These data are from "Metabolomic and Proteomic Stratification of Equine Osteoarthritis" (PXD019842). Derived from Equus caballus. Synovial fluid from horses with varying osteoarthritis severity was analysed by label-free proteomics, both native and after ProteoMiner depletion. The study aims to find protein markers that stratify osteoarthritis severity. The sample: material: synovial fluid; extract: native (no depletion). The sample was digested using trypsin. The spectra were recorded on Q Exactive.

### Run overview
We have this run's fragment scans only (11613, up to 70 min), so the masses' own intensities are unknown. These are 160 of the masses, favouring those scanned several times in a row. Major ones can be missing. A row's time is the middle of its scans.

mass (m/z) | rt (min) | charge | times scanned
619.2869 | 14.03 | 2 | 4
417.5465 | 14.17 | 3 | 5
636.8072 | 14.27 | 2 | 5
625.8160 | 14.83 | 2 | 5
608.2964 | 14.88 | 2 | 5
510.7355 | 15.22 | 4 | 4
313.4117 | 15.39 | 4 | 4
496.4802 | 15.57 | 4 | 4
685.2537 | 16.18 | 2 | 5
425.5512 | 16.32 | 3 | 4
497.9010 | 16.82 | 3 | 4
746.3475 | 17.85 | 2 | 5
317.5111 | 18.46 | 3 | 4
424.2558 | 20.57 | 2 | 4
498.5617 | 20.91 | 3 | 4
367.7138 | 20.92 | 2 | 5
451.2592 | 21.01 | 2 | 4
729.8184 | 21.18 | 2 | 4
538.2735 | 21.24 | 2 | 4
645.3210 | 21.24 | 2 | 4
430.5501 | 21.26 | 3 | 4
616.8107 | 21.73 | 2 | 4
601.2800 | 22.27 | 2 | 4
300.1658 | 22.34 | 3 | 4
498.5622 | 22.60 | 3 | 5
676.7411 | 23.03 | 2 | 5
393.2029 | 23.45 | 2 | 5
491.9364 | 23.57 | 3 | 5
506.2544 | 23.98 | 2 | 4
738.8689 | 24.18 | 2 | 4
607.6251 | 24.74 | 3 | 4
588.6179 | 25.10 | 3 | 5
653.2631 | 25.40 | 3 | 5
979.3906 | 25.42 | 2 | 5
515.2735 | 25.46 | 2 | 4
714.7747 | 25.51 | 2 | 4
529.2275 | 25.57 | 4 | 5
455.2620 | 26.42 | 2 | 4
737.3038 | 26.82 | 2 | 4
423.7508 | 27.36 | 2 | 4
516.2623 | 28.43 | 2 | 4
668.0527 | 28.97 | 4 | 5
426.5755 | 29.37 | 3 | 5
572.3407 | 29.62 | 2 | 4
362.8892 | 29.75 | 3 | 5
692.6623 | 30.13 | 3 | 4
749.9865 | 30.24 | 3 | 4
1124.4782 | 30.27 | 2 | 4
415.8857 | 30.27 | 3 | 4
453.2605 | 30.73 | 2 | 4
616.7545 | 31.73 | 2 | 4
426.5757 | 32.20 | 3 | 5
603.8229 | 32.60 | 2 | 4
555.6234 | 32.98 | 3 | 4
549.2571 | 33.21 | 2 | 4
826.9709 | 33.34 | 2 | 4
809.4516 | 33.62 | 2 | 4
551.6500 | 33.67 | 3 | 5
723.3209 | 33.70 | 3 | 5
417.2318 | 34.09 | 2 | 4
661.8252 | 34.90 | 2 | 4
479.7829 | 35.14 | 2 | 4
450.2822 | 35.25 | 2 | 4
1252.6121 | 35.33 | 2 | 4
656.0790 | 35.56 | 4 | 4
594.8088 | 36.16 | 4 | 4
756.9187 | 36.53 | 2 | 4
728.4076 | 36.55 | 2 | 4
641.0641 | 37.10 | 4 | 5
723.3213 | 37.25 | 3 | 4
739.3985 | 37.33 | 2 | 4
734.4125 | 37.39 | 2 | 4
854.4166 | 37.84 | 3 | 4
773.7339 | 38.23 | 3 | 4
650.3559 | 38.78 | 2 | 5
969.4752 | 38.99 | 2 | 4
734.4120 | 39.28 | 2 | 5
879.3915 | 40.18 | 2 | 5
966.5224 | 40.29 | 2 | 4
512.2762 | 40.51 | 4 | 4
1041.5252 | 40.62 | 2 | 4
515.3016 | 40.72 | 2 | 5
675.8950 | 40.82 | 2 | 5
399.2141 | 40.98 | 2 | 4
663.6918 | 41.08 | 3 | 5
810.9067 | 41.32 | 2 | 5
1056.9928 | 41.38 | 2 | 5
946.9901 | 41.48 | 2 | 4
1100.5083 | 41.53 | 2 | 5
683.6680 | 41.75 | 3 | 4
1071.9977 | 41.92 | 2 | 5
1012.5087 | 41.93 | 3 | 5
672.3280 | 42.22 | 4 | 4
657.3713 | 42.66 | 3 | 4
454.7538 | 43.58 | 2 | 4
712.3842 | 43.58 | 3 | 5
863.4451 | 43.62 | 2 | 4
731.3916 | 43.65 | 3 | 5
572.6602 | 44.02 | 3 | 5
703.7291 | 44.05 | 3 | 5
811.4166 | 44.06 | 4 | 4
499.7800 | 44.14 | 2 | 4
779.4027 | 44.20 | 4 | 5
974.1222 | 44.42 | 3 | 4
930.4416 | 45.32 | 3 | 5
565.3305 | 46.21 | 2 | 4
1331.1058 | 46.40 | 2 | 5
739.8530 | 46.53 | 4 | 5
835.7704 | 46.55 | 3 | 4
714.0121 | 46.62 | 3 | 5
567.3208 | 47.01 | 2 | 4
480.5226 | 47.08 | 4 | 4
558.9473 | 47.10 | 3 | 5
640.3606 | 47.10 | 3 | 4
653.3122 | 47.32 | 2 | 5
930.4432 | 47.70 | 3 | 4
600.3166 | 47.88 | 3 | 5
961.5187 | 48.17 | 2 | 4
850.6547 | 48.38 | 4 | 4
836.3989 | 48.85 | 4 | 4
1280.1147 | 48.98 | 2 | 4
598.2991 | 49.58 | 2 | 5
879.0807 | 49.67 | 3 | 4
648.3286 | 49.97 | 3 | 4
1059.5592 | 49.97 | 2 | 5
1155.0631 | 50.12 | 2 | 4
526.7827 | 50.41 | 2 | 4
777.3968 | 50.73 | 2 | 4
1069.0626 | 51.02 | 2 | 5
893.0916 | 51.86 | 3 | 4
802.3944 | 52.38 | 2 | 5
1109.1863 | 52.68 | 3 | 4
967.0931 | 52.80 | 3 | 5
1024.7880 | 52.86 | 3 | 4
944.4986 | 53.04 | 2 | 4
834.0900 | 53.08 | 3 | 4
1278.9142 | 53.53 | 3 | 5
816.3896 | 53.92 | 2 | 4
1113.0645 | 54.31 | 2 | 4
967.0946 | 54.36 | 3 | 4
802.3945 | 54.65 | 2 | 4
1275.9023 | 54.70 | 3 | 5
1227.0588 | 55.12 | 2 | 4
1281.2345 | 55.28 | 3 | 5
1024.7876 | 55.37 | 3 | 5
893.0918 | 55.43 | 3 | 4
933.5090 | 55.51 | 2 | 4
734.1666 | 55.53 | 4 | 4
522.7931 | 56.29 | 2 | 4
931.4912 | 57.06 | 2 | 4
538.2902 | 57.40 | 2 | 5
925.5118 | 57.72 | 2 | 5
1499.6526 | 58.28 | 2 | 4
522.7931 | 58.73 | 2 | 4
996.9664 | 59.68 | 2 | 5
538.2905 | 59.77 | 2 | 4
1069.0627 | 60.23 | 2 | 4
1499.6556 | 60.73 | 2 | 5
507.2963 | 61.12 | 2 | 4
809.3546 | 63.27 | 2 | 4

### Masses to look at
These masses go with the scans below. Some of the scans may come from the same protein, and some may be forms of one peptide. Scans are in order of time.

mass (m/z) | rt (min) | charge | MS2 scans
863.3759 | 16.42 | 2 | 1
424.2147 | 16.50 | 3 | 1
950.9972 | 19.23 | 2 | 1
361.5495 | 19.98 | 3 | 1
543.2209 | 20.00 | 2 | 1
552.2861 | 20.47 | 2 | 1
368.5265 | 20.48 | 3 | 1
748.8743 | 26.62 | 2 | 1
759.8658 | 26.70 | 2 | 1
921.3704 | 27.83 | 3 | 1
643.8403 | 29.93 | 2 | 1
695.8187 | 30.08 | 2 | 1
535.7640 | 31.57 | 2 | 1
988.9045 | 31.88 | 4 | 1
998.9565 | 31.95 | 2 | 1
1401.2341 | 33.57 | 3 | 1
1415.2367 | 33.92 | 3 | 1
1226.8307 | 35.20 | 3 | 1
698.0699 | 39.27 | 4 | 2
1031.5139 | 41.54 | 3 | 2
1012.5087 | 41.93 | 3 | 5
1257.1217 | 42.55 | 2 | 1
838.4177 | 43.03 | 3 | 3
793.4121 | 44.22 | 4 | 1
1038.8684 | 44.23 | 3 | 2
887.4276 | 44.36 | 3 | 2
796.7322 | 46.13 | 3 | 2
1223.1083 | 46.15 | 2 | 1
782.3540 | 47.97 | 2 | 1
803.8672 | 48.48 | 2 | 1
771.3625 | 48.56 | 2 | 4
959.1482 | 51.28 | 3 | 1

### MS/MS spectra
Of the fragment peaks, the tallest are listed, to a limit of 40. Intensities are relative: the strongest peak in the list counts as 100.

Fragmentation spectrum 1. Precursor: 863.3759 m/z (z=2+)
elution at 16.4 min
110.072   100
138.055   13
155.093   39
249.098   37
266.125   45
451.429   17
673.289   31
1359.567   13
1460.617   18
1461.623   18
Ranked matches:
  HQTVEQNTDGRNPDD 60%
  none of these 40%
Source protein: Serotransferrin (TF, P27425), if the peptide is right
Explained peaks:
ion	m/z
y6+	673.29
y12+	1359.57
y13+	1460.62
b2+	266.13
b2-NH3+	249.10
imm H	110.07
y13+ isotope	1461.62

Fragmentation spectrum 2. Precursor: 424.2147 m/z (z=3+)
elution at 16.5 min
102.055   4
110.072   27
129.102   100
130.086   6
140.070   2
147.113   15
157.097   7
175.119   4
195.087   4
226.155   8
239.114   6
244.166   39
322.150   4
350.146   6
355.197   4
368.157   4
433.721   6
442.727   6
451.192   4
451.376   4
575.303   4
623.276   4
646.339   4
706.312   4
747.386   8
Ranked matches:
  GVETHTATTEPK 99%
Source protein: Immunoglobulin heavy constant mu (IGHM, A0A5F5PLA4)
Explained peaks:
ion	m/z
y1+	147.11
y2+	244.17
y5+	575.30
y6+	646.34
y7+	747.39
y8++	442.73
b2+	157.10
y1-NH3+	130.09
y2-H2O+	226.16
y3-H2O+	355.20
y8-H2O++	433.72
a2+	129.10
internal TH	239.11
internal ETH-H2O	350.15
internal ETH	368.16
imm E	102.06
imm H	110.07

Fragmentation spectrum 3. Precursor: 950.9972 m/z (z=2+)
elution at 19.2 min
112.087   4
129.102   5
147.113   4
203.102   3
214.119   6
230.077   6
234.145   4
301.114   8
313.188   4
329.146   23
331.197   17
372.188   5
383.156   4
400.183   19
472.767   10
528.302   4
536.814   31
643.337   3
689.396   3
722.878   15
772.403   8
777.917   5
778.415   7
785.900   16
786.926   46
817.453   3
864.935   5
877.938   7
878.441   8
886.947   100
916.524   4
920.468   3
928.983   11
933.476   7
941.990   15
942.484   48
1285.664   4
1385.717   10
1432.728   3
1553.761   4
Ranked matches:
  VNDAVTNDRVQTTRPSK 99%
Source protein: Immmunoglobulin lambda light chain variable region (IGL, A0A0A1E3X7)
Explained peaks:
ion	m/z
y1+	147.11
y2+	234.15
y3+	331.20
y6+	689.40
y7+	817.45
y8+	916.52
y9++	536.81
y14++	786.93
b2+	214.12
b3+	329.15
b4+	400.18
b14++	785.90
b16++	877.94
y1-H2O+	129.10
y3-H2O+	313.19
y9-NH3++	528.30
y12-NH3+	1385.72
y14-H2O++	777.92
y14-NH3++	778.42
b4-NH3+	383.16
b14-NH3+	1553.76
a4+	372.19
prec-H2O++	941.99
prec-NH3++	942.48
internal TT	203.10
internal ND	230.08
internal NDA	301.11
imm R-NH3	112.09
b16++ isotope	878.44

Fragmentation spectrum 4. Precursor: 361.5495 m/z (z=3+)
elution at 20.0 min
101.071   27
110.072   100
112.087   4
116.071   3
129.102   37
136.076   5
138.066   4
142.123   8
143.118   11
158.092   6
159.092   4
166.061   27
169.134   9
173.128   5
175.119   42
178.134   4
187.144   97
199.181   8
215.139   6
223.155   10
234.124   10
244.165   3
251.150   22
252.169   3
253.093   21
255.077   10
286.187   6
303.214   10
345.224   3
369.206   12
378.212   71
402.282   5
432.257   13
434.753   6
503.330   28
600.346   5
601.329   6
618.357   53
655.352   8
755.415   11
Ranked matches:
  TLIHDTVKR 99%
Source protein: Immmunoglobulin lambda light chain variable region (IGL, A0A0A1E567)
Explained peaks:
ion	m/z
y1+	175.12
y2+	303.21
y3+	402.28
y4+	503.33
y4++	252.17
y5+	618.36
y6+	755.42
y6++	378.21
y7++	434.75
b2+	215.14
y1-NH3+	158.09
y2-NH3+	286.19
y5-H2O+	600.35
y5-NH3+	601.33
y6-H2O++	369.21
a2+	187.14
internal IH-CO	223.16
internal IH	251.15
internal HD	253.09
imm H	110.07
imm R-NH3	112.09

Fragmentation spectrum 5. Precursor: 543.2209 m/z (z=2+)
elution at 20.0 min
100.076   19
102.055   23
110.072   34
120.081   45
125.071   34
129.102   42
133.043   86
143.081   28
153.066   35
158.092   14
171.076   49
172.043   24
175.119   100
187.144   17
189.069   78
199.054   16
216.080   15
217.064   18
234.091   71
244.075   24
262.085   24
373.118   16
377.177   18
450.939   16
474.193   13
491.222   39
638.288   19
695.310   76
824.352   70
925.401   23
Ranked matches:
  C(+57.02)TEGFNSDR 99%
Source protein: Vitronectin (VTN, F6V881)
Explained peaks:
ion	m/z
y1+	175.12
y3+	377.18
y4+	491.22
y5+	638.29
y6+	695.31
y7+	824.35
y8+	925.40
b2+	262.09
y1-NH3+	158.09
y4-NH3+	474.19
b2-H2O+	244.08
b3-H2O+	373.12
a1+	133.04
a2+	234.09
imm E	102.06
imm F	120.08

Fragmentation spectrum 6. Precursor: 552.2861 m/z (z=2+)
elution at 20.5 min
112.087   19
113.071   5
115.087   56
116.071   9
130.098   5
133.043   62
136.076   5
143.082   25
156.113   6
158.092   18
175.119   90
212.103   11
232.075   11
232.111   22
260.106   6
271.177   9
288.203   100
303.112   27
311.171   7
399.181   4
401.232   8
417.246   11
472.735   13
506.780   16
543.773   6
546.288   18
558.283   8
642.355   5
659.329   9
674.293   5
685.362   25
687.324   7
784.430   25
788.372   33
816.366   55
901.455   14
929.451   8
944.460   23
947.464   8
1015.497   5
Ranked matches:
  AAC(+57.02)VREELR 99%
Source protein: a variant or close relative of Serotransferrin (TF, P27425)
Explained peaks:
ion	m/z
y1+	175.12
y2+	288.20
y3+	417.25
y4+	546.29
y6++	401.23
b2+	143.08
b3+	303.11
b5+	558.28
b6+	687.32
b7+	816.37
b8+	929.45
y1-NH3+	158.09
y2-NH3+	271.18
y5-NH3+	685.36
y6-NH3+	784.43
y7-NH3+	944.46
y7-NH3++	472.74
y8-NH3+	1015.50
a2+	115.09
a6+	659.33
a7+	788.37
a8+	901.46
prec-NH3++	543.77
internal AC(+57.02)	232.08
internal C(+57.02)V-CO	232.11
internal C(+57.02)V	260.11
imm R-NH3	112.09
imm C(cam)	133.04

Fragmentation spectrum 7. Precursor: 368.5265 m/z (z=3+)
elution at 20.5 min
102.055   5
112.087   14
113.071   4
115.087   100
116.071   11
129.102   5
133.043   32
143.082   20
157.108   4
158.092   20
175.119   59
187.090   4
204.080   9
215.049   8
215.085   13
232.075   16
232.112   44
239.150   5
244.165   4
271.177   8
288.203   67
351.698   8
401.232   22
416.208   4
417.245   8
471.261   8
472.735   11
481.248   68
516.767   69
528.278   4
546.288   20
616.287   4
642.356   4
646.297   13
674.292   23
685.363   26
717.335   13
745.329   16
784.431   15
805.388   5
Same neutral mass as scan 6, in a different charge state and at about the same time. Recurring here: that scan's b2+, y1+, y2+, y3+, y4+ and y6++.
Ranked matches:
  AAC(+57.02)VREELR 99%
Source protein: a variant or close relative of Serotransferrin (TF, P27425)
Explained peaks:
ion	m/z
y1+	175.12
y2+	288.20
y3+	417.25
y4+	546.29
y5++	351.70
y6++	401.23
y7++	481.25
y8++	516.77
b2+	143.08
y1-H2O+	157.11
y1-NH3+	158.09
y2-NH3+	271.18
y4-H2O+	528.28
y5-NH3+	685.36
y6-NH3+	784.43
y7-NH3++	472.74
a2+	115.09
internal AC(+57.02)-CO	204.08
internal AC(+57.02)	232.08
internal C(+57.02)VR	416.21
imm E	102.06
imm R-NH3	112.09
imm C(cam)	133.04

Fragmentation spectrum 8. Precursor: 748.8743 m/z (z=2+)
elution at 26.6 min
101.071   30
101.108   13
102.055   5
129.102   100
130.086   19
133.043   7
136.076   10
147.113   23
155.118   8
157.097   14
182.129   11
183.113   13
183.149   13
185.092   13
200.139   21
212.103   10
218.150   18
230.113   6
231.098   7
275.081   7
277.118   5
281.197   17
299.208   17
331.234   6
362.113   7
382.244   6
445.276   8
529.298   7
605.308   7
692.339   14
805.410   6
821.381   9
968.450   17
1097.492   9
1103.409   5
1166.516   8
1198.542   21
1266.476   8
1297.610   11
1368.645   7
Ranked matches:
  KAVTEFESC(+57.02)NLAK 99%
Source protein: a variant or close relative of Serotransferrin (TF, P27425)
Explained peaks:
ion	m/z
y1+	147.11
y2+	218.15
y3+	331.23
y4+	445.28
y5+	605.31
y6+	692.34
y7+	821.38
y8+	968.45
y9+	1097.49
y10+	1198.54
y11+	1297.61
y12+	1368.65
b2+	200.14
b3+	299.21
b5+	529.30
b7+	805.41
b10+	1166.52
y1-H2O+	129.10
y1-NH3+	130.09
b2-H2O+	182.13
b2-NH3+	183.11
b3-H2O+	281.20
b4-H2O+	382.24
a1+	101.11
internal TE	231.10
internal C(+57.02)N	275.08
internal EF	277.12
internal SC(+57.02)N	362.11
imm E	102.06
imm C(cam)	133.04

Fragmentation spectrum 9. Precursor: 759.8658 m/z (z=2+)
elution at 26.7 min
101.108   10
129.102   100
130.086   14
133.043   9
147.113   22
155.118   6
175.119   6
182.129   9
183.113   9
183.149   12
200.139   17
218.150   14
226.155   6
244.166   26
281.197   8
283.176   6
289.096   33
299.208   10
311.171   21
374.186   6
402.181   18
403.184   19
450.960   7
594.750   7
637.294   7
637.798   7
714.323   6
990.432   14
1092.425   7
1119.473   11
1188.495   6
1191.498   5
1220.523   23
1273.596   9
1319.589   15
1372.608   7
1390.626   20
Relative to scan 8, this peptide measures about 21.98 Da heavier. Shared peaks include scan 8's b2+, b3+, y1+ and y2+. Shifted by that mass: scan 8's b10+ to 1188.50, y8+ to 990.43, y9+ to 1119.47, y10+ to 1220.52, y11+ to 1319.59.
Ranked matches:
  KAVTEFESC(+57.02)NLAK and a sodium ion in place of a proton (+21.982 Da), position not fixed by the fragments 90%
Source protein: a variant or close relative of Serotransferrin (TF, P27425)
Explained peaks:
ion	m/z
y1+	147.11
y2+	218.15
y8+	990.43
y9+	1119.47
y10+	1220.52
y11+	1319.59
y12+	1390.63
b2+	200.14
b3+	299.21
b10+	1188.50
b10++	594.75
b12+	1372.61
y1-H2O+	129.10
y1-NH3+	130.09
b2-H2O+	182.13
b2-NH3+	183.11
b3-H2O+	281.20
a1+	101.11
imm C(cam)	133.04

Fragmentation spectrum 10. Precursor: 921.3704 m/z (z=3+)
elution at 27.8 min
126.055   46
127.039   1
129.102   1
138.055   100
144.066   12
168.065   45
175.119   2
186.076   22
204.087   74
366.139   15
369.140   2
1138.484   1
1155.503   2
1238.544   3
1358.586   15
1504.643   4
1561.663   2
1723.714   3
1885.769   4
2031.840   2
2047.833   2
Ranked matches: none found

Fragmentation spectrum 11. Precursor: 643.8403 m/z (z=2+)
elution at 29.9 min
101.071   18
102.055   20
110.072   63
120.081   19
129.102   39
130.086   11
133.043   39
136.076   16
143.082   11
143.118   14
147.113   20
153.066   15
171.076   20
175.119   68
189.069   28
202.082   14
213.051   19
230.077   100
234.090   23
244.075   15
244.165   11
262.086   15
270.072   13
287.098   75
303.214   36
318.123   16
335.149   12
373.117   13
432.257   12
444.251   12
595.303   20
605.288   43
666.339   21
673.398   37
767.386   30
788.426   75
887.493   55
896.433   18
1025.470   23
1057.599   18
Ranked matches:
  NDGLVDQLEKR 99%
Source protein: Serpin family D member 1 (SERPIND1, F7BM31)
Explained peaks:
ion	m/z
y1+	175.12
y2+	303.21
y3+	432.26
y5+	673.40
y6+	788.43
y7+	887.49
y7++	444.25
y9+	1057.60
b2+	230.08
b3+	287.10
b2-NH3+	213.05
b3-NH3+	270.07
a2+	202.08
imm Q	101.07
imm E	102.06

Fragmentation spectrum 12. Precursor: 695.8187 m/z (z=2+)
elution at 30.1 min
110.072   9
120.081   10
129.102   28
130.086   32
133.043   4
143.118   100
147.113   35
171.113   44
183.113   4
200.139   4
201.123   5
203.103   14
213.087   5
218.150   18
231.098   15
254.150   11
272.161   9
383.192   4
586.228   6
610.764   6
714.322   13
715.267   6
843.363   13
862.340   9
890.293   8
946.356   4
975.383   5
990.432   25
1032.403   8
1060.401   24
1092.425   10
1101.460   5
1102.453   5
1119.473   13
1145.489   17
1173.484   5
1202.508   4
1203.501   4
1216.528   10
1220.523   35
Against scan 9, this peptide measures about 128.09 Da lighter. Recurring here: scan 9's y1+, y2+, y8+, y9+ and y10+. Shifted by that mass: scan 9's b3+ to 171.11 (b2+ here), b10+ to 1060.40 (b9+ here).
Ranked matches:
  AVTEFESC(+57.02)NLAK with a sodium ion in place of a proton (+21.982 Da) (unlocalised) 90%
Source protein: a variant or close relative of Serotransferrin (TF, P27425)
Explained peaks:
ion	m/z
y1+	147.11
y2+	218.15
y7+	843.36
y8+	990.43
y9+	1119.47
y10+	1220.52
y10++	610.76
b2+	171.11
b3+	272.16
b8+	946.36
b9+	1060.40
b10+	1173.48
y1-H2O+	129.10
y1-NH3+	130.09
y2-H2O+	200.14
y2-NH3+	201.12
y9-H2O+	1101.46
y9-NH3+	1102.45
y10-H2O+	1202.51
y10-NH3+	1203.50
b3-H2O+	254.15
b4-H2O+	383.19
a2+	143.12
a9+	1032.40
a10+	1145.49
internal TE-CO	203.10
internal TE-H2O	213.09
internal TE	231.10
imm F	120.08
imm C(cam)	133.04

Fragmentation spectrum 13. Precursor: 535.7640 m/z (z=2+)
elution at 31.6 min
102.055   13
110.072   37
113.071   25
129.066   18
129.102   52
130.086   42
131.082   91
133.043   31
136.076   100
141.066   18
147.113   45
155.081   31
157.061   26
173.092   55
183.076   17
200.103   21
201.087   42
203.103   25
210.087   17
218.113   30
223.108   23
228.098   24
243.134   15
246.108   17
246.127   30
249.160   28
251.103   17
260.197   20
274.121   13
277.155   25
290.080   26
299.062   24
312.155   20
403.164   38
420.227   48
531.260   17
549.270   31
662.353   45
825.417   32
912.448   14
Ranked matches:
  (+57.02)-TSYLEC(+57.02)IK 90%
Source protein: Serotransferrin (TF, P27425)
Explained peaks:
ion	m/z
y1+	147.11
y2+	260.20
y3+	420.23
y4+	549.27
y5+	662.35
y6+	825.42
y7+	912.45
b2+	246.11
y1-H2O+	129.10
y1-NH3+	130.09
y4-H2O+	531.26
b2-H2O+	228.10
a1+	131.08
a2+	218.11
internal SY-CO	223.11
internal LE	243.13
internal C(+57.02)I-CO	246.13
internal YL-CO	249.16
internal SY	251.10
internal C(+57.02)I	274.12
internal YL	277.16
internal EC(+57.02)	290.08
internal LEC(+57.02)	403.16
imm E	102.06
imm C(cam)	133.04
imm Y	136.08

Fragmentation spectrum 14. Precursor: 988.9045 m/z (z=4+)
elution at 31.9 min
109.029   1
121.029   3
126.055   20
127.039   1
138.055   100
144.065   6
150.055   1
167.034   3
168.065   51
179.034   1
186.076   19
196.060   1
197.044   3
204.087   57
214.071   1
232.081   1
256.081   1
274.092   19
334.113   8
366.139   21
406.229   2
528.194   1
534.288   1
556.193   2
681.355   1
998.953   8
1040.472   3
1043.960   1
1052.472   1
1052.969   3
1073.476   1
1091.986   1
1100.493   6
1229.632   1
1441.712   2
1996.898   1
Ranked matches:
  NGSHC(+57.02)PDKFC(+57.02)LFQSATK with an N-glycan of about 1956 Da, composition not settled 90%
Source protein: Serotransferrin (TF, P27425)
Explained peaks:
ion	m/z
y4+	406.23
y5+	534.29
y6+	681.36
y10+	1229.63
y12+	1441.71
b5+	556.19
ox HexNAc fragment	138.06
ox HexNAc fragment	144.07
ox HexNAc-2H2O	168.07
ox HexNAc-H2O	186.08
ox HexNAc	204.09
ox HexHexNAc	366.14
ox Hex2HexNAc	528.19
Y0++	998.95
Y1++	1100.49
Y0+	1996.90

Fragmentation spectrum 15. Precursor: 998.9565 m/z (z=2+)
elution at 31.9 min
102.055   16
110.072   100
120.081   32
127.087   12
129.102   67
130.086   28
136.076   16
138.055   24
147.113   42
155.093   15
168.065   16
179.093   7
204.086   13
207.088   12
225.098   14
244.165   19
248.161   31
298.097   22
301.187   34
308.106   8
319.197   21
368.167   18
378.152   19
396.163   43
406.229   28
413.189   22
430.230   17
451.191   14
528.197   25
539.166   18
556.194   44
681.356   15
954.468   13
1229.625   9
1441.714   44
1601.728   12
Ranked matches:
  NGSHC(+57.02)PDKFC(+57.02)LFQSATK 99%
Source protein: Serotransferrin (TF, P27425)
Explained peaks:
ion	m/z
y1+	147.11
y2+	248.16
y3+	319.20
y4+	406.23
y6+	681.36
y8+	954.47
y10+	1229.63
y12+	1441.71
b4+	396.16
b5+	556.19
y1-H2O+	129.10
y1-NH3+	130.09
y3-H2O+	301.19
b4-H2O+	378.15
b5-NH3+	539.17
a4+	368.17
a5+	528.20
internal SH-H2O	207.09
internal SH	225.10
internal HC(+57.02)	298.10
internal FC(+57.02)	308.11
imm H	110.07
imm F	120.08

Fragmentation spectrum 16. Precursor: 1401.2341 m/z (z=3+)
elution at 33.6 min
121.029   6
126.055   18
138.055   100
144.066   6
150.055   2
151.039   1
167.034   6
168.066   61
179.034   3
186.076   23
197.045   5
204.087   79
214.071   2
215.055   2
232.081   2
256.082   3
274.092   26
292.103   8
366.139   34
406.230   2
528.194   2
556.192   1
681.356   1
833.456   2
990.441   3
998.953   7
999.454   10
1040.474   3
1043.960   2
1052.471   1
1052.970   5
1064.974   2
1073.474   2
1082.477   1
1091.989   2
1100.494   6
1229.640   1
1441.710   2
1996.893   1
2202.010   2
Ranked matches:
  N(+2204.77)GSHC(+57.02)PDKFC(+57.02)LFQSATK 90%
Source protein: Serotransferrin (TF, P27425)
Explained peaks:
ion	m/z
y4+	406.23
y6+	681.36
y10+	1229.64
y12+	1441.71
b5+	556.19
ox HexNAc fragment	138.06
ox HexNAc fragment	144.07
ox HexNAc-2H2O	168.07
ox HexNAc-H2O	186.08
ox HexNAc	204.09
ox NeuAc-H2O	274.09
ox NeuAc	292.10
ox HexHexNAc	366.14
ox Hex2HexNAc	528.19
Y0++	998.95
Y1++	1100.49
Y0+	1996.89
Y0++ isotope	999.45

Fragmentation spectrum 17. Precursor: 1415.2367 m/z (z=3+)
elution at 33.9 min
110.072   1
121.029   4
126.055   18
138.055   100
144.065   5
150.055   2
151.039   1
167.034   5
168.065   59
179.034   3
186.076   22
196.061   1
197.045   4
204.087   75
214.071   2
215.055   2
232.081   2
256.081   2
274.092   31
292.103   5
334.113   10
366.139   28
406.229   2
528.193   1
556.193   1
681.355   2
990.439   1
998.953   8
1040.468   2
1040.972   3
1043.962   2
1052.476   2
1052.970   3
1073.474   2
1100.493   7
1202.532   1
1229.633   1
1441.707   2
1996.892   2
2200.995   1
Ranked matches:
  N(+2245.80)GSHC(+57.02)PDKFC(+57.02)LFQSATK picked at isotope +1 90%
Source protein: Serotransferrin (TF, P27425)
Explained peaks:
ion	m/z
y4+	406.23
y6+	681.36
y10+	1229.63
y12+	1441.71
b5+	556.19
ox HexNAc fragment	138.06
ox HexNAc fragment	144.07
ox HexNAc-2H2O	168.07
ox HexNAc-H2O	186.08
ox HexNAc	204.09
ox NeuAc-H2O	274.09
ox NeuAc	292.10
ox HexHexNAc	366.14
ox Hex2HexNAc	528.19
Y0++	998.95
Y1++	1100.49
Y0+	1996.89
imm H	110.07

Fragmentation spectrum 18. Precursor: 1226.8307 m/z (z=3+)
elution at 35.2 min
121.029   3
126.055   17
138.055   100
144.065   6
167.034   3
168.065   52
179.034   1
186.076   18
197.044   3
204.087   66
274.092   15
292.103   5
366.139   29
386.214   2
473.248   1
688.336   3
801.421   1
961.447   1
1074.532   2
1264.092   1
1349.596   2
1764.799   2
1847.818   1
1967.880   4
Ranked matches:
  N(+1913.68)STLC(+57.02)DLC(+57.02)IGSASGPGR 90%
Source protein: Serotransferrin (TF, P27425) (or a close relative)
Explained peaks:
ion	m/z
y4+	386.21
y5+	473.25
y8+	688.34
y9+	801.42
y10+	961.45
y11+	1074.53
y13+	1349.60
ox HexNAc fragment	138.06
ox HexNAc fragment	144.07
ox HexNAc-2H2O	168.07
ox HexNAc-H2O	186.08
ox HexNAc	204.09
ox NeuAc-H2O	274.09
ox NeuAc	292.10
ox HexHexNAc	366.14
Y0+	1764.80
Y1+	1967.88

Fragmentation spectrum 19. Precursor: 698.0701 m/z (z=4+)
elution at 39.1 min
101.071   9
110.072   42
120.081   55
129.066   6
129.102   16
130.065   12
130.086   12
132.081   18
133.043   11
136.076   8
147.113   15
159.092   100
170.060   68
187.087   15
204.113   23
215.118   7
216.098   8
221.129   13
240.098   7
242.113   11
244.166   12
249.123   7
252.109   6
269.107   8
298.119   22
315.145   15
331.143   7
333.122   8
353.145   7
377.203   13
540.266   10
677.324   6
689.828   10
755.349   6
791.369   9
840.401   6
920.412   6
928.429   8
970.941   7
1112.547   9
Ranked matches:
  WQQGTTFTC(+57.02)AVMHEALHNHYTEK 99%
Source protein: Immunoglobulin heavy constant mu (IGHM, A0A5F5PLA4)
Explained peaks:
ion	m/z
y1+	147.11
y3+	377.20
y4+	540.27
y5+	677.32
y6+	791.37
y7+	928.43
y9+	1112.55
y11++	689.83
y12++	755.35
y14++	840.40
y15++	920.41
y16++	970.94
b2+	315.15
y1-H2O+	129.10
y1-NH3+	130.09
b2-NH3+	298.12
internal TF-CO	221.13
internal TF	249.12
internal HN	252.11
internal MH	269.11
internal C(+57.02)AV	331.14
internal TC(+57.02)A	333.12
imm Q	101.07
imm H	110.07
imm F	120.08
imm C(cam)	133.04
imm Y	136.08
imm W	159.09

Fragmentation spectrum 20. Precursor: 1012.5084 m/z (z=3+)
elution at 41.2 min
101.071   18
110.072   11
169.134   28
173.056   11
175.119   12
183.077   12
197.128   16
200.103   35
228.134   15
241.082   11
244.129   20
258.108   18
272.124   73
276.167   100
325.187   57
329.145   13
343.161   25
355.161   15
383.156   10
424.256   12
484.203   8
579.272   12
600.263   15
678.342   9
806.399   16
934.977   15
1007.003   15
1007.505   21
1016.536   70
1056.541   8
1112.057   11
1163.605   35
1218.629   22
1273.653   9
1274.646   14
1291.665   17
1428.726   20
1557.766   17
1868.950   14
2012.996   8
Ranked matches:
  DGVAQEPVQVGSPTIEHQFPLGAVTSDTR 99%
Source protein: Alpha-1-B glycoprotein (A1BG, F6VJR6)
Explained peaks:
ion	m/z
y1+	175.12
y2+	276.17
y5+	579.27
y6+	678.34
y8+	806.40
y10+	1016.54
y11+	1163.61
y12+	1291.67
y13+	1428.73
y14+	1557.77
y17+	1868.95
y17++	934.98
y19+	2013.00
y19++	1007.00
y20++	1056.54
y23++	1218.63
b2+	173.06
b3+	272.12
b4+	343.16
b6+	600.26
y12-H2O+	1273.65
y12-NH3+	1274.65
y21-NH3++	1112.06
a3+	244.13
internal PV-CO	169.13
internal PV	197.13
internal AQ	200.10
internal VQ	228.13
internal QE	258.11
internal PVQ	325.19
internal AQE	329.15
internal QEP	355.16
internal PVQV	424.26
imm Q	101.07
imm H	110.07
y19++ isotope	1007.51

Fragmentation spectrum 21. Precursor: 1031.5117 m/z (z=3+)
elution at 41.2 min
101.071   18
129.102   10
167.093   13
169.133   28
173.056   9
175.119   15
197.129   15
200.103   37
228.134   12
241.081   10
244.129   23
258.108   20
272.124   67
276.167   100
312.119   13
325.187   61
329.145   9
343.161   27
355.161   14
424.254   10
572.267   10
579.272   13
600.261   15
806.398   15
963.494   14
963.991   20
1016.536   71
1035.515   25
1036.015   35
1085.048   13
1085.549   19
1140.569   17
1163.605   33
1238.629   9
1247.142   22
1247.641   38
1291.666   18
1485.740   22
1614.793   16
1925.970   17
Relative to scan 20, the neutral mass is about 57.01 Da heavier. Shared peaks include scan 20's b6+, y1+, y2+, y5+, y8+, y10+, y11+ and y12+. Shifted by that mass, divided by the ion's charge: that scan's y13+ to 1485.74, y14+ to 1614.79, y17+ to 1925.97, y17++ to 963.49, y19++ to 1035.52.
Ranked matches:
  DGVAQEPVQVGSPTIEH(+57.02)QFPLGAVTSDTR 85%
  none of these 15%
Source protein: Alpha-1-B glycoprotein (A1BG, F6VJR6)
Explained peaks:
ion	m/z
y1+	175.12
y2+	276.17
y5+	579.27
y8+	806.40
y10+	1016.54
y11+	1163.61
y12+	1291.67
y13+	1485.74
y14+	1614.79
y17+	1925.97
y17++	963.49
y19++	1035.52
y20++	1085.05
y23++	1247.14
b2+	173.06
b3+	272.12
b4+	343.16
b6+	600.26
y21-NH3++	1140.57
y23-NH3++	1238.63
a3+	244.13
a6+	572.27
internal PV-CO	169.13
internal PV	197.13
internal AQ	200.10
internal VQ	228.13
internal QE	258.11
internal PVQ	325.19
internal AQE	329.15
internal QEP	355.16
internal PVQV	424.25
imm Q	101.07
y17++ isotope	963.99
y19++ isotope	1036.02
y20++ isotope	1085.55
y23++ isotope	1247.64

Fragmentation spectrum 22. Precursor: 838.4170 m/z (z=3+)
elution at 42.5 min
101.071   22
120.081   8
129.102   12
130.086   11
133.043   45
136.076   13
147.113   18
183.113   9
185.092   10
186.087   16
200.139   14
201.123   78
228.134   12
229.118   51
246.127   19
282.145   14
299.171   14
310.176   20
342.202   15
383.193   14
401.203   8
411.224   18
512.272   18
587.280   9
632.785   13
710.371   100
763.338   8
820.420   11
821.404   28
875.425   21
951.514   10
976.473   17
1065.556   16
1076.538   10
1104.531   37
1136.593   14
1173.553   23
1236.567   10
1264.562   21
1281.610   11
Ranked matches:
  DLLFRDDTQC(+57.02)LANLQPTTTYK 99%
Source protein: Serotransferrin (TF, P27425)
Explained peaks:
ion	m/z
y1+	147.11
y2+	310.18
y3+	411.22
y4+	512.27
y6+	710.37
y8+	951.51
y9+	1065.56
y10+	1136.59
b2+	229.12
b3+	342.20
b7+	875.43
b8+	976.47
b9+	1104.53
b10+	1264.56
b10++	632.79
y1-H2O+	129.10
y1-NH3+	130.09
y7-H2O+	820.42
y7-NH3+	821.40
a2+	201.12
a9+	1076.54
a10+	1236.57
internal AN	186.09
internal NL-CO	200.14
internal NL	228.13
internal LAN	299.17
internal PTTT	401.20
imm Q	101.07
imm F	120.08
imm C(cam)	133.04
imm Y	136.08

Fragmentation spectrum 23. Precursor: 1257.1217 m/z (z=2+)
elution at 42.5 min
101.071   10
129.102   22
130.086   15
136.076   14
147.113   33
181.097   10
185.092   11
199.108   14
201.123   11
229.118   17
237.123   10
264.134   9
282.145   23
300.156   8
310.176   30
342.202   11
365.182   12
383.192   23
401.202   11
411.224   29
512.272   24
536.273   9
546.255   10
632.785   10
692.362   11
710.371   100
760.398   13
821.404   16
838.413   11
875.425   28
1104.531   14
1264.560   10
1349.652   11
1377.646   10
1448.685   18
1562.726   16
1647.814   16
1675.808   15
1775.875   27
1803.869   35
The same neutral mass as scan 22, at another charge and at about the same time. Shared peaks include that scan's b9+, b10+, b10++, y1+, y2+, y3+, y4+ and y6+.
Ranked matches:
  DLLFRDDTQC(+57.02)LANLQPTTTYK 99%
Source protein: Serotransferrin (TF, P27425)
Explained peaks:
ion	m/z
y1+	147.11
y2+	310.18
y3+	411.22
y4+	512.27
y6+	710.37
b2+	229.12
b3+	342.20
b6+	760.40
b7+	875.43
b9+	1104.53
b10+	1264.56
b10++	632.79
b11+	1377.65
b12+	1448.69
b13+	1562.73
b14+	1675.81
b14++	838.41
b15+	1803.87
y1-H2O+	129.10
y1-NH3+	130.09
y6-H2O+	692.36
y7-NH3+	821.40
a2+	201.12
a11+	1349.65
a14+	1647.81
a15+	1775.88
internal PT-H2O	181.10
internal PT	199.11
internal PTT-H2O	282.15
internal PTT	300.16
internal PTTT	401.20
imm Q	101.07
imm Y	136.08

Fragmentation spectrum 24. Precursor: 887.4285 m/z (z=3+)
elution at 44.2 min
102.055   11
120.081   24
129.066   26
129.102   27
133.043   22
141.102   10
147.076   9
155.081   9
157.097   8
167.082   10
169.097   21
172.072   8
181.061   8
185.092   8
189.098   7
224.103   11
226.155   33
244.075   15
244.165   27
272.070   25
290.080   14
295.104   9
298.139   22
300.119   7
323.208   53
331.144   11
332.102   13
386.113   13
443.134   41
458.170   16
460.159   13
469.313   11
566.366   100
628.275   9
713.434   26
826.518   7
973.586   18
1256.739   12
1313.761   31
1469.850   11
Ranked matches:
  EC(+57.02)NGC(+57.02)PAEC(+57.02)LGVGPSVFIFPPKPK 90%
Source protein: Immunoglobulin heavy constant mu (IGHM, A0A5F5PLA4)
Explained peaks:
ion	m/z
y2+	244.17
y4+	469.31
y5+	566.37
y6+	713.43
y7+	826.52
y8+	973.59
y11+	1256.74
y12+	1313.76
y14+	1469.85
b2+	290.08
y1-H2O+	129.10
y2-H2O+	226.16
b2-H2O+	272.07
b3-H2O+	386.11
b4-H2O+	443.13
a1+	102.06
internal PA-CO	141.10
internal GP	155.08
internal GV	157.10
internal PS-H2O	167.08
internal PA	169.10
internal NG	172.07
internal PS	185.09
internal PAE	298.14
internal PPK	323.21
internal C(+57.02)LG	331.14
internal C(+57.02)NG	332.10
internal C(+57.02)PAE	458.17
internal PAEC(+57.02)LG	628.28
imm F	120.08
imm C(cam)	133.04

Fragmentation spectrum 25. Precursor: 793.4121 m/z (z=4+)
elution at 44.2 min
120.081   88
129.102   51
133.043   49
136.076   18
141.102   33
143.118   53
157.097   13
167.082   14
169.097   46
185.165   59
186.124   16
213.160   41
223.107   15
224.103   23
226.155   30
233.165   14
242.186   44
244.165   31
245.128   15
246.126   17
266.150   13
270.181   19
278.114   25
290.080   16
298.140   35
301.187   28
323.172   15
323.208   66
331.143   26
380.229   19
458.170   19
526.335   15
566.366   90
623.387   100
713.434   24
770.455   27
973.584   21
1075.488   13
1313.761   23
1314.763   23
Ranked matches: none found

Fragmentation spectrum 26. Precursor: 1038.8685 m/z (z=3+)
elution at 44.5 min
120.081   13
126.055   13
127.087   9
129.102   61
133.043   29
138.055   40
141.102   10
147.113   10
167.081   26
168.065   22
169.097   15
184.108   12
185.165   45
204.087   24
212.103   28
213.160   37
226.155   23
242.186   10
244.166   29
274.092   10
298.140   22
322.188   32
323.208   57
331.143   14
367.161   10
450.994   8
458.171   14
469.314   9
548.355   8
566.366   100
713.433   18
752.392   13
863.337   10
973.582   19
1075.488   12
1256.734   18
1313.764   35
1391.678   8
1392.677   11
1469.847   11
Compared with scan 24, this peptide measures about 454.32 Da heavier. The peaks in common include that scan's y2+, y4+, y5+, y6+, y8+, y11+, y12+ and y14+.
Ranked matches:
  IVIKEC(+57.02)N(+0.98)GC(+57.02)PAEC(+57.02)LGVGPSVFIFPPKPK 90%
Source protein: Immunoglobulin heavy constant mu (IGHM, A0A5F5PLA4)
Explained peaks:
ion	m/z
y1+	147.11
y2+	244.17
y4+	469.31
y5+	566.37
y6+	713.43
y8+	973.58
y11+	1256.73
y12+	1313.76
y14+	1469.85
b2+	213.16
b9+	1075.49
y1-H2O+	129.10
y2-H2O+	226.16
a2+	185.17
internal PAE	298.14
internal PPK	323.21
internal C(+57.02)LG	331.14
internal C(+57.02)PAE	458.17
imm F	120.08
imm C(cam)	133.04

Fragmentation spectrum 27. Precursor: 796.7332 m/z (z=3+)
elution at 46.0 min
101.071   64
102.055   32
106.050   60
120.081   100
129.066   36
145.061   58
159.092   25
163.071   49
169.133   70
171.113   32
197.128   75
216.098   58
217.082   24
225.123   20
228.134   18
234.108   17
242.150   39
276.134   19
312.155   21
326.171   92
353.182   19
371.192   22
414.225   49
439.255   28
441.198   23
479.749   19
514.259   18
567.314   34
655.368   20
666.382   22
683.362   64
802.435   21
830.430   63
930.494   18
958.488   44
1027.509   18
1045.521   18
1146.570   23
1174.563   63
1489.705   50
Ranked matches:
  AWRPTAFQSELSDPVELQVAGS 99%
Source protein: Alpha-1-B glycoprotein (A1BG, F6VJR6)
Explained peaks:
ion	m/z
y1+	106.05
y2+	163.07
y3+	234.11
y8+	802.44
b3+	414.23
b6+	683.36
b7+	830.43
b8+	958.49
b8++	479.75
b9+	1045.52
b10+	1174.56
b13+	1489.71
y2-H2O+	145.06
y3-H2O+	216.10
b9-H2O+	1027.51
b9-H2O++	514.26
a6+	655.37
a8+	930.49
a10+	1146.57
internal AG	129.07
internal PV-CO	169.13
internal VA	171.11
internal PV	197.13
internal SE	217.08
internal QV	228.13
internal LQ	242.15
internal FQ	276.13
internal DPV	312.16
internal PVE	326.17
internal ELQ-H2O	353.18
internal ELQ	371.19
internal PVEL	439.26
internal DPVE	441.20
internal PVELQ	567.31
internal PVELQV	666.38
imm Q	101.07
imm E	102.06
imm F	120.08
imm W	159.09

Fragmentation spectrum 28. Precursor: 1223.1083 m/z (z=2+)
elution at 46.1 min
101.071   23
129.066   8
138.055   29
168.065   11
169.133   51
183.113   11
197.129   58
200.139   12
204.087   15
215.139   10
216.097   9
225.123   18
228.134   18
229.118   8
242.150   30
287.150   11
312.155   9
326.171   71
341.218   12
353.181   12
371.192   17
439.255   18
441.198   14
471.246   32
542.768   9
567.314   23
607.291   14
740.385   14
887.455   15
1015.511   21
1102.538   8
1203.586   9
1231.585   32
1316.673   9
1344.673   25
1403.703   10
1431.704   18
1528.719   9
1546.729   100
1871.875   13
Against scan 27, the neutral mass is about 57.02 Da heavier. Moved by the same mass: scan 27's b3+ to 471.25, b6+ to 740.39, b7+ to 887.46, b8+ to 1015.51, b9+ to 1102.54.
Ranked matches:
  (+57.02)-AWRPTAFQSELSDPVELQVAGS 90%
Source protein: Alpha-1-B glycoprotein (A1BG, F6VJR6)
Explained peaks:
ion	m/z
b1+	129.07
b3+	471.25
b6+	740.39
b7+	887.46
b8+	1015.51
b9+	1102.54
b10+	1231.59
b11+	1344.67
b12+	1431.70
b13+	1546.73
b16+	1871.88
y3-H2O+	216.10
b13-H2O+	1528.72
a1+	101.07
a2+	287.15
a10+	1203.59
a11+	1316.67
a12+	1403.70
internal PV-CO	169.13
internal PV	197.13
internal QV-CO	200.14
internal QV	228.13
internal VE	229.12
internal LQ	242.15
internal DPV	312.16
internal PVE	326.17
internal LQV	341.22
internal ELQ-H2O	353.18
internal ELQ	371.19
internal PVEL	439.26
internal DPVE	441.20
internal PVELQ	567.31

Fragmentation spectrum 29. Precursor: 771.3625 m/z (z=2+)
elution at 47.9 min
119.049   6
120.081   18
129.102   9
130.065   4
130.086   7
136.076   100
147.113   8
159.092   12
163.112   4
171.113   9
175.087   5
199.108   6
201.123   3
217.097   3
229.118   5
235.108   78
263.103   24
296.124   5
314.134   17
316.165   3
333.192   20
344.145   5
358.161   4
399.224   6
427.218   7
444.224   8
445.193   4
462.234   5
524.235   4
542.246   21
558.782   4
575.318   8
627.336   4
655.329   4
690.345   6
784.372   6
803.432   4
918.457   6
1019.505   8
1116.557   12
Ranked matches:
  DFYPTDIDIEWK 99%
Source protein: Immunoglobulin heavy constant mu (IGHM, A0A5F5PLA4)
Explained peaks:
ion	m/z
y1+	147.11
y2+	333.19
y3+	462.23
y4+	575.32
y5+	690.35
y6+	803.43
y7+	918.46
y8+	1019.51
y9+	1116.56
y9++	558.78
b2+	263.10
y1-H2O+	129.10
y1-NH3+	130.09
y2-NH3+	316.17
y3-H2O+	444.22
a2+	235.11
internal PT-CO	171.11
internal PT	199.11
internal DI-CO	201.12
internal DI	229.12
internal PTD-H2O	296.12
internal PTD	314.13
internal DID	344.15
internal DIE	358.16
internal PTDI	427.22
internal TDID	445.19
internal PTDID	542.25
internal PTDIDI	655.33
imm F	120.08
imm Y	136.08
imm W	159.09

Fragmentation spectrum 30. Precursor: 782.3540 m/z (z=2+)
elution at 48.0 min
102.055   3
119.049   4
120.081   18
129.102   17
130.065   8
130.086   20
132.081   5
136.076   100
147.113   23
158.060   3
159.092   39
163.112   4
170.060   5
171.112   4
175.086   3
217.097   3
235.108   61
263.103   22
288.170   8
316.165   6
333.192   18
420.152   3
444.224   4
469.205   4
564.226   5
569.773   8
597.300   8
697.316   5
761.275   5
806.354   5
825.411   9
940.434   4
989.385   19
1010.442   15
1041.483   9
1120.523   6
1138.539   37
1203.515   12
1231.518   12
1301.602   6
Relative to scan 29, this peptide measures about 21.98 Da heavier. The peaks in common include scan 29's b2+, y1+ and y2+. Shifted by that mass: that scan's y4+ to 597.30, y6+ to 825.41, y7+ to 940.43, y8+ to 1041.48, y9+ to 1138.54.
Ranked matches:
  DFYPTDIDIEWK, carrying a sodium ion in place of a proton (+21.982 Da) at an undetermined site 90%
Source protein: Immunoglobulin heavy constant mu (IGHM, A0A5F5PLA4)
Explained peaks:
ion	m/z
y1+	147.11
y2+	333.19
y4+	597.30
y6+	825.41
y7+	940.43
y8+	1041.48
y9+	1138.54
y9++	569.77
y10+	1301.60
b2+	263.10
b10+	1231.52
y1-H2O+	129.10
y1-NH3+	130.09
y2-NH3+	316.17
y9-H2O+	1120.52
a2+	235.11
a10+	1203.52
imm F	120.08
imm Y	136.08
imm W	159.09

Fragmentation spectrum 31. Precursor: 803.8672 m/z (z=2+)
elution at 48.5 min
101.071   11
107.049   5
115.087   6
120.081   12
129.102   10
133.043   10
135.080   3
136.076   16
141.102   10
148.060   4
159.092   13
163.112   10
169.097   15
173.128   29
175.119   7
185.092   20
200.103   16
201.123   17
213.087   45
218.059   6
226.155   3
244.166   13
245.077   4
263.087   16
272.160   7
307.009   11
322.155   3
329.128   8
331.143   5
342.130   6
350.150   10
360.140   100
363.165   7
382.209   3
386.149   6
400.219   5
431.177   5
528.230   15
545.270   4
Ranked matches:
  SIAQYWLGC(+57.02)PAPDE 99%
Source protein: Vitronectin (VTN, F6V881)
Explained peaks:
ion	m/z
y1+	148.06
y2+	263.09
y3+	360.14
y4+	431.18
y5+	528.23
b2+	201.12
b3+	272.16
b4+	400.22
y2-H2O+	245.08
y3-H2O+	342.13
b4-H2O+	382.21
b5-H2O+	545.27
a2+	173.13
a3+	244.17
internal PA-CO	141.10
internal PA	169.10
internal PD-CO	185.09
internal AQ	200.10
internal PD	213.09
internal GC(+57.02)	218.06
internal YW-CO	322.16
internal C(+57.02)PA	329.13
internal LGC(+57.02)	331.14
internal YW	350.15
internal AQY	363.17
internal GC(+57.02)PA	386.15
imm Q	101.07
imm C(cam)	133.04
imm Y	136.08
imm W	159.09

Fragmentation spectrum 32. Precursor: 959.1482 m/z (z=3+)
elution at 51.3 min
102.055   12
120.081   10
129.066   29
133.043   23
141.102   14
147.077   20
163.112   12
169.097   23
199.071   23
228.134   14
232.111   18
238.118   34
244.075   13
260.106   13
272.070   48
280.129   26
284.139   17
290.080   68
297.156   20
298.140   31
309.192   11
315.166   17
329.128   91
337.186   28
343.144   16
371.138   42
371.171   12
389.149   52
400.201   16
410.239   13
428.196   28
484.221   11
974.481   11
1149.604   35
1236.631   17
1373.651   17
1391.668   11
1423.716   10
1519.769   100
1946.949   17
Ranked matches:
  EC(+57.02)VLLNSIPAC(+57.02)VPWSPYLFRPNDK 90%
Source protein: Complement factor I (CFI, A0A9L0RE17)
Explained peaks:
ion	m/z
y9+	1149.60
y10+	1236.63
y12+	1519.77
y16+	1946.95
b2+	290.08
b3+	389.15
b2-H2O+	272.07
b3-H2O+	371.14
b4-H2O+	484.22
a1+	102.06
internal PA-CO	141.10
internal PA	169.10
internal LN	228.13
internal C(+57.02)V-CO	232.11
internal C(+57.02)V	260.11
internal PW	284.14
internal LNS-H2O	297.16
internal LNS	315.17
internal PAC(+57.02)	329.13
internal PWS	371.17
internal PAC(+57.02)V	428.20
imm F	120.08
imm C(cam)	133.04

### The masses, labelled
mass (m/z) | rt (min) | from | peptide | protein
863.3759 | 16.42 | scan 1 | HQTVEQNTDGRNPDD (uncertain) | TF, if the peptide is right
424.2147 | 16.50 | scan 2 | GVETHTATTEPK | IGHM
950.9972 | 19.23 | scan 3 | VNDAVTNDRVQTTRPSK | IGL
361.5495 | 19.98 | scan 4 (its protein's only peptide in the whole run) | TLIHDTVKR | IGL (rests on one peptide)
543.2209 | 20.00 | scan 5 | C(+57.02)TEGFNSDR | VTN
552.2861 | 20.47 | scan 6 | AAC(+57.02)VREELR | a variant or close relative of TF
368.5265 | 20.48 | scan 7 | AAC(+57.02)VREELR | a variant or close relative of TF
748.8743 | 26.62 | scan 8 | KAVTEFESC(+57.02)NLAK | a variant or close relative of TF
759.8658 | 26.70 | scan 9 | KAVTEFESC(+57.02)NLAK with a sodium ion in place of a proton (+21.982 Da); the site is not settled | a variant or close relative of TF
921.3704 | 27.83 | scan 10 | not assigned | -
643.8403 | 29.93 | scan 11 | NDGLVDQLEKR | SERPIND1
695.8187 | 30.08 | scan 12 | AVTEFESC(+57.02)NLAK with a sodium ion in place of a proton (+21.982 Da); the site is not settled | a variant or close relative of TF
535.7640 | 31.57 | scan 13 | (+57.02)-TSYLEC(+57.02)IK | TF
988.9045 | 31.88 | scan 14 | NGSHC(+57.02)PDKFC(+57.02)LFQSATK plus an N-glycan near 1956 Da; its composition is open | TF
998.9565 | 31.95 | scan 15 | NGSHC(+57.02)PDKFC(+57.02)LFQSATK | TF
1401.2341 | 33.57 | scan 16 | N(+2204.77)GSHC(+57.02)PDKFC(+57.02)LFQSATK | TF
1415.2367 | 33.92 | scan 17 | N(+2245.80)GSHC(+57.02)PDKFC(+57.02)LFQSATK picked at isotope +1 | TF
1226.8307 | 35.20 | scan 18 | N(+1913.68)STLC(+57.02)DLC(+57.02)IGSASGPGR | TF (or a close relative)
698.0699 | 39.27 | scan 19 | WQQGTTFTC(+57.02)AVMHEALHNHYTEK | IGHM
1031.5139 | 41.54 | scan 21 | DGVAQEPVQVGSPTIEH(+57.02)QFPLGAVTSDTR | A1BG
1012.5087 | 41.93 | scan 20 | DGVAQEPVQVGSPTIEHQFPLGAVTSDTR | A1BG
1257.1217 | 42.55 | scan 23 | DLLFRDDTQC(+57.02)LANLQPTTTYK | TF
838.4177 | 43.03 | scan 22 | DLLFRDDTQC(+57.02)LANLQPTTTYK | TF
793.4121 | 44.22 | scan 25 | not assigned | -
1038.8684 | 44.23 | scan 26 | IVIKEC(+57.02)N(+0.98)GC(+57.02)PAEC(+57.02)LGVGPSVFIFPPKPK | IGHM
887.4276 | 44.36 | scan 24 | EC(+57.02)NGC(+57.02)PAEC(+57.02)LGVGPSVFIFPPKPK | IGHM
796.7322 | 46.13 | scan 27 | AWRPTAFQSELSDPVELQVAGS | A1BG
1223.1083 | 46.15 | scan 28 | (+57.02)-AWRPTAFQSELSDPVELQVAGS | A1BG
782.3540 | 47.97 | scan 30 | DFYPTDIDIEWK with a sodium ion in place of a proton (+21.982 Da) (unlocalised) | IGHM
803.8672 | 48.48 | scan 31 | SIAQYWLGC(+57.02)PAPDE | VTN
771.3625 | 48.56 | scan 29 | DFYPTDIDIEWK | IGHM
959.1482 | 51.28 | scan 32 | EC(+57.02)VLLNSIPAC(+57.02)VPWSPYLFRPNDK | CFI

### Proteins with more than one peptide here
- Scans 2, 19, 24, 26, 29 and 30: 5 peptides of Immunoglobulin heavy constant mu (IGHM, A0A5F5PLA4). These scans cover residues 228-255, 288-299, 378-389 and 426-448 of its 525 residues.
- Scans 5 and 31: 2 peptides of Vitronectin (VTN, F6V881). These scans cover residues 28-36 and 471-484 of its 485 residues.
- Scans 6, 7, 8, 9, 12, 13, 14, 15, 16, 17, 18, 22 and 23: 7 peptides of Serotransferrin (TF, P27425) or of its close relatives. Scan 1 may belong here too.
- Scans 20, 21, 27 and 28: 2 peptides of Alpha-1-B glycoprotein (A1BG, F6VJR6). These scans cover residues 63-91 and 485-506 of its 506 residues.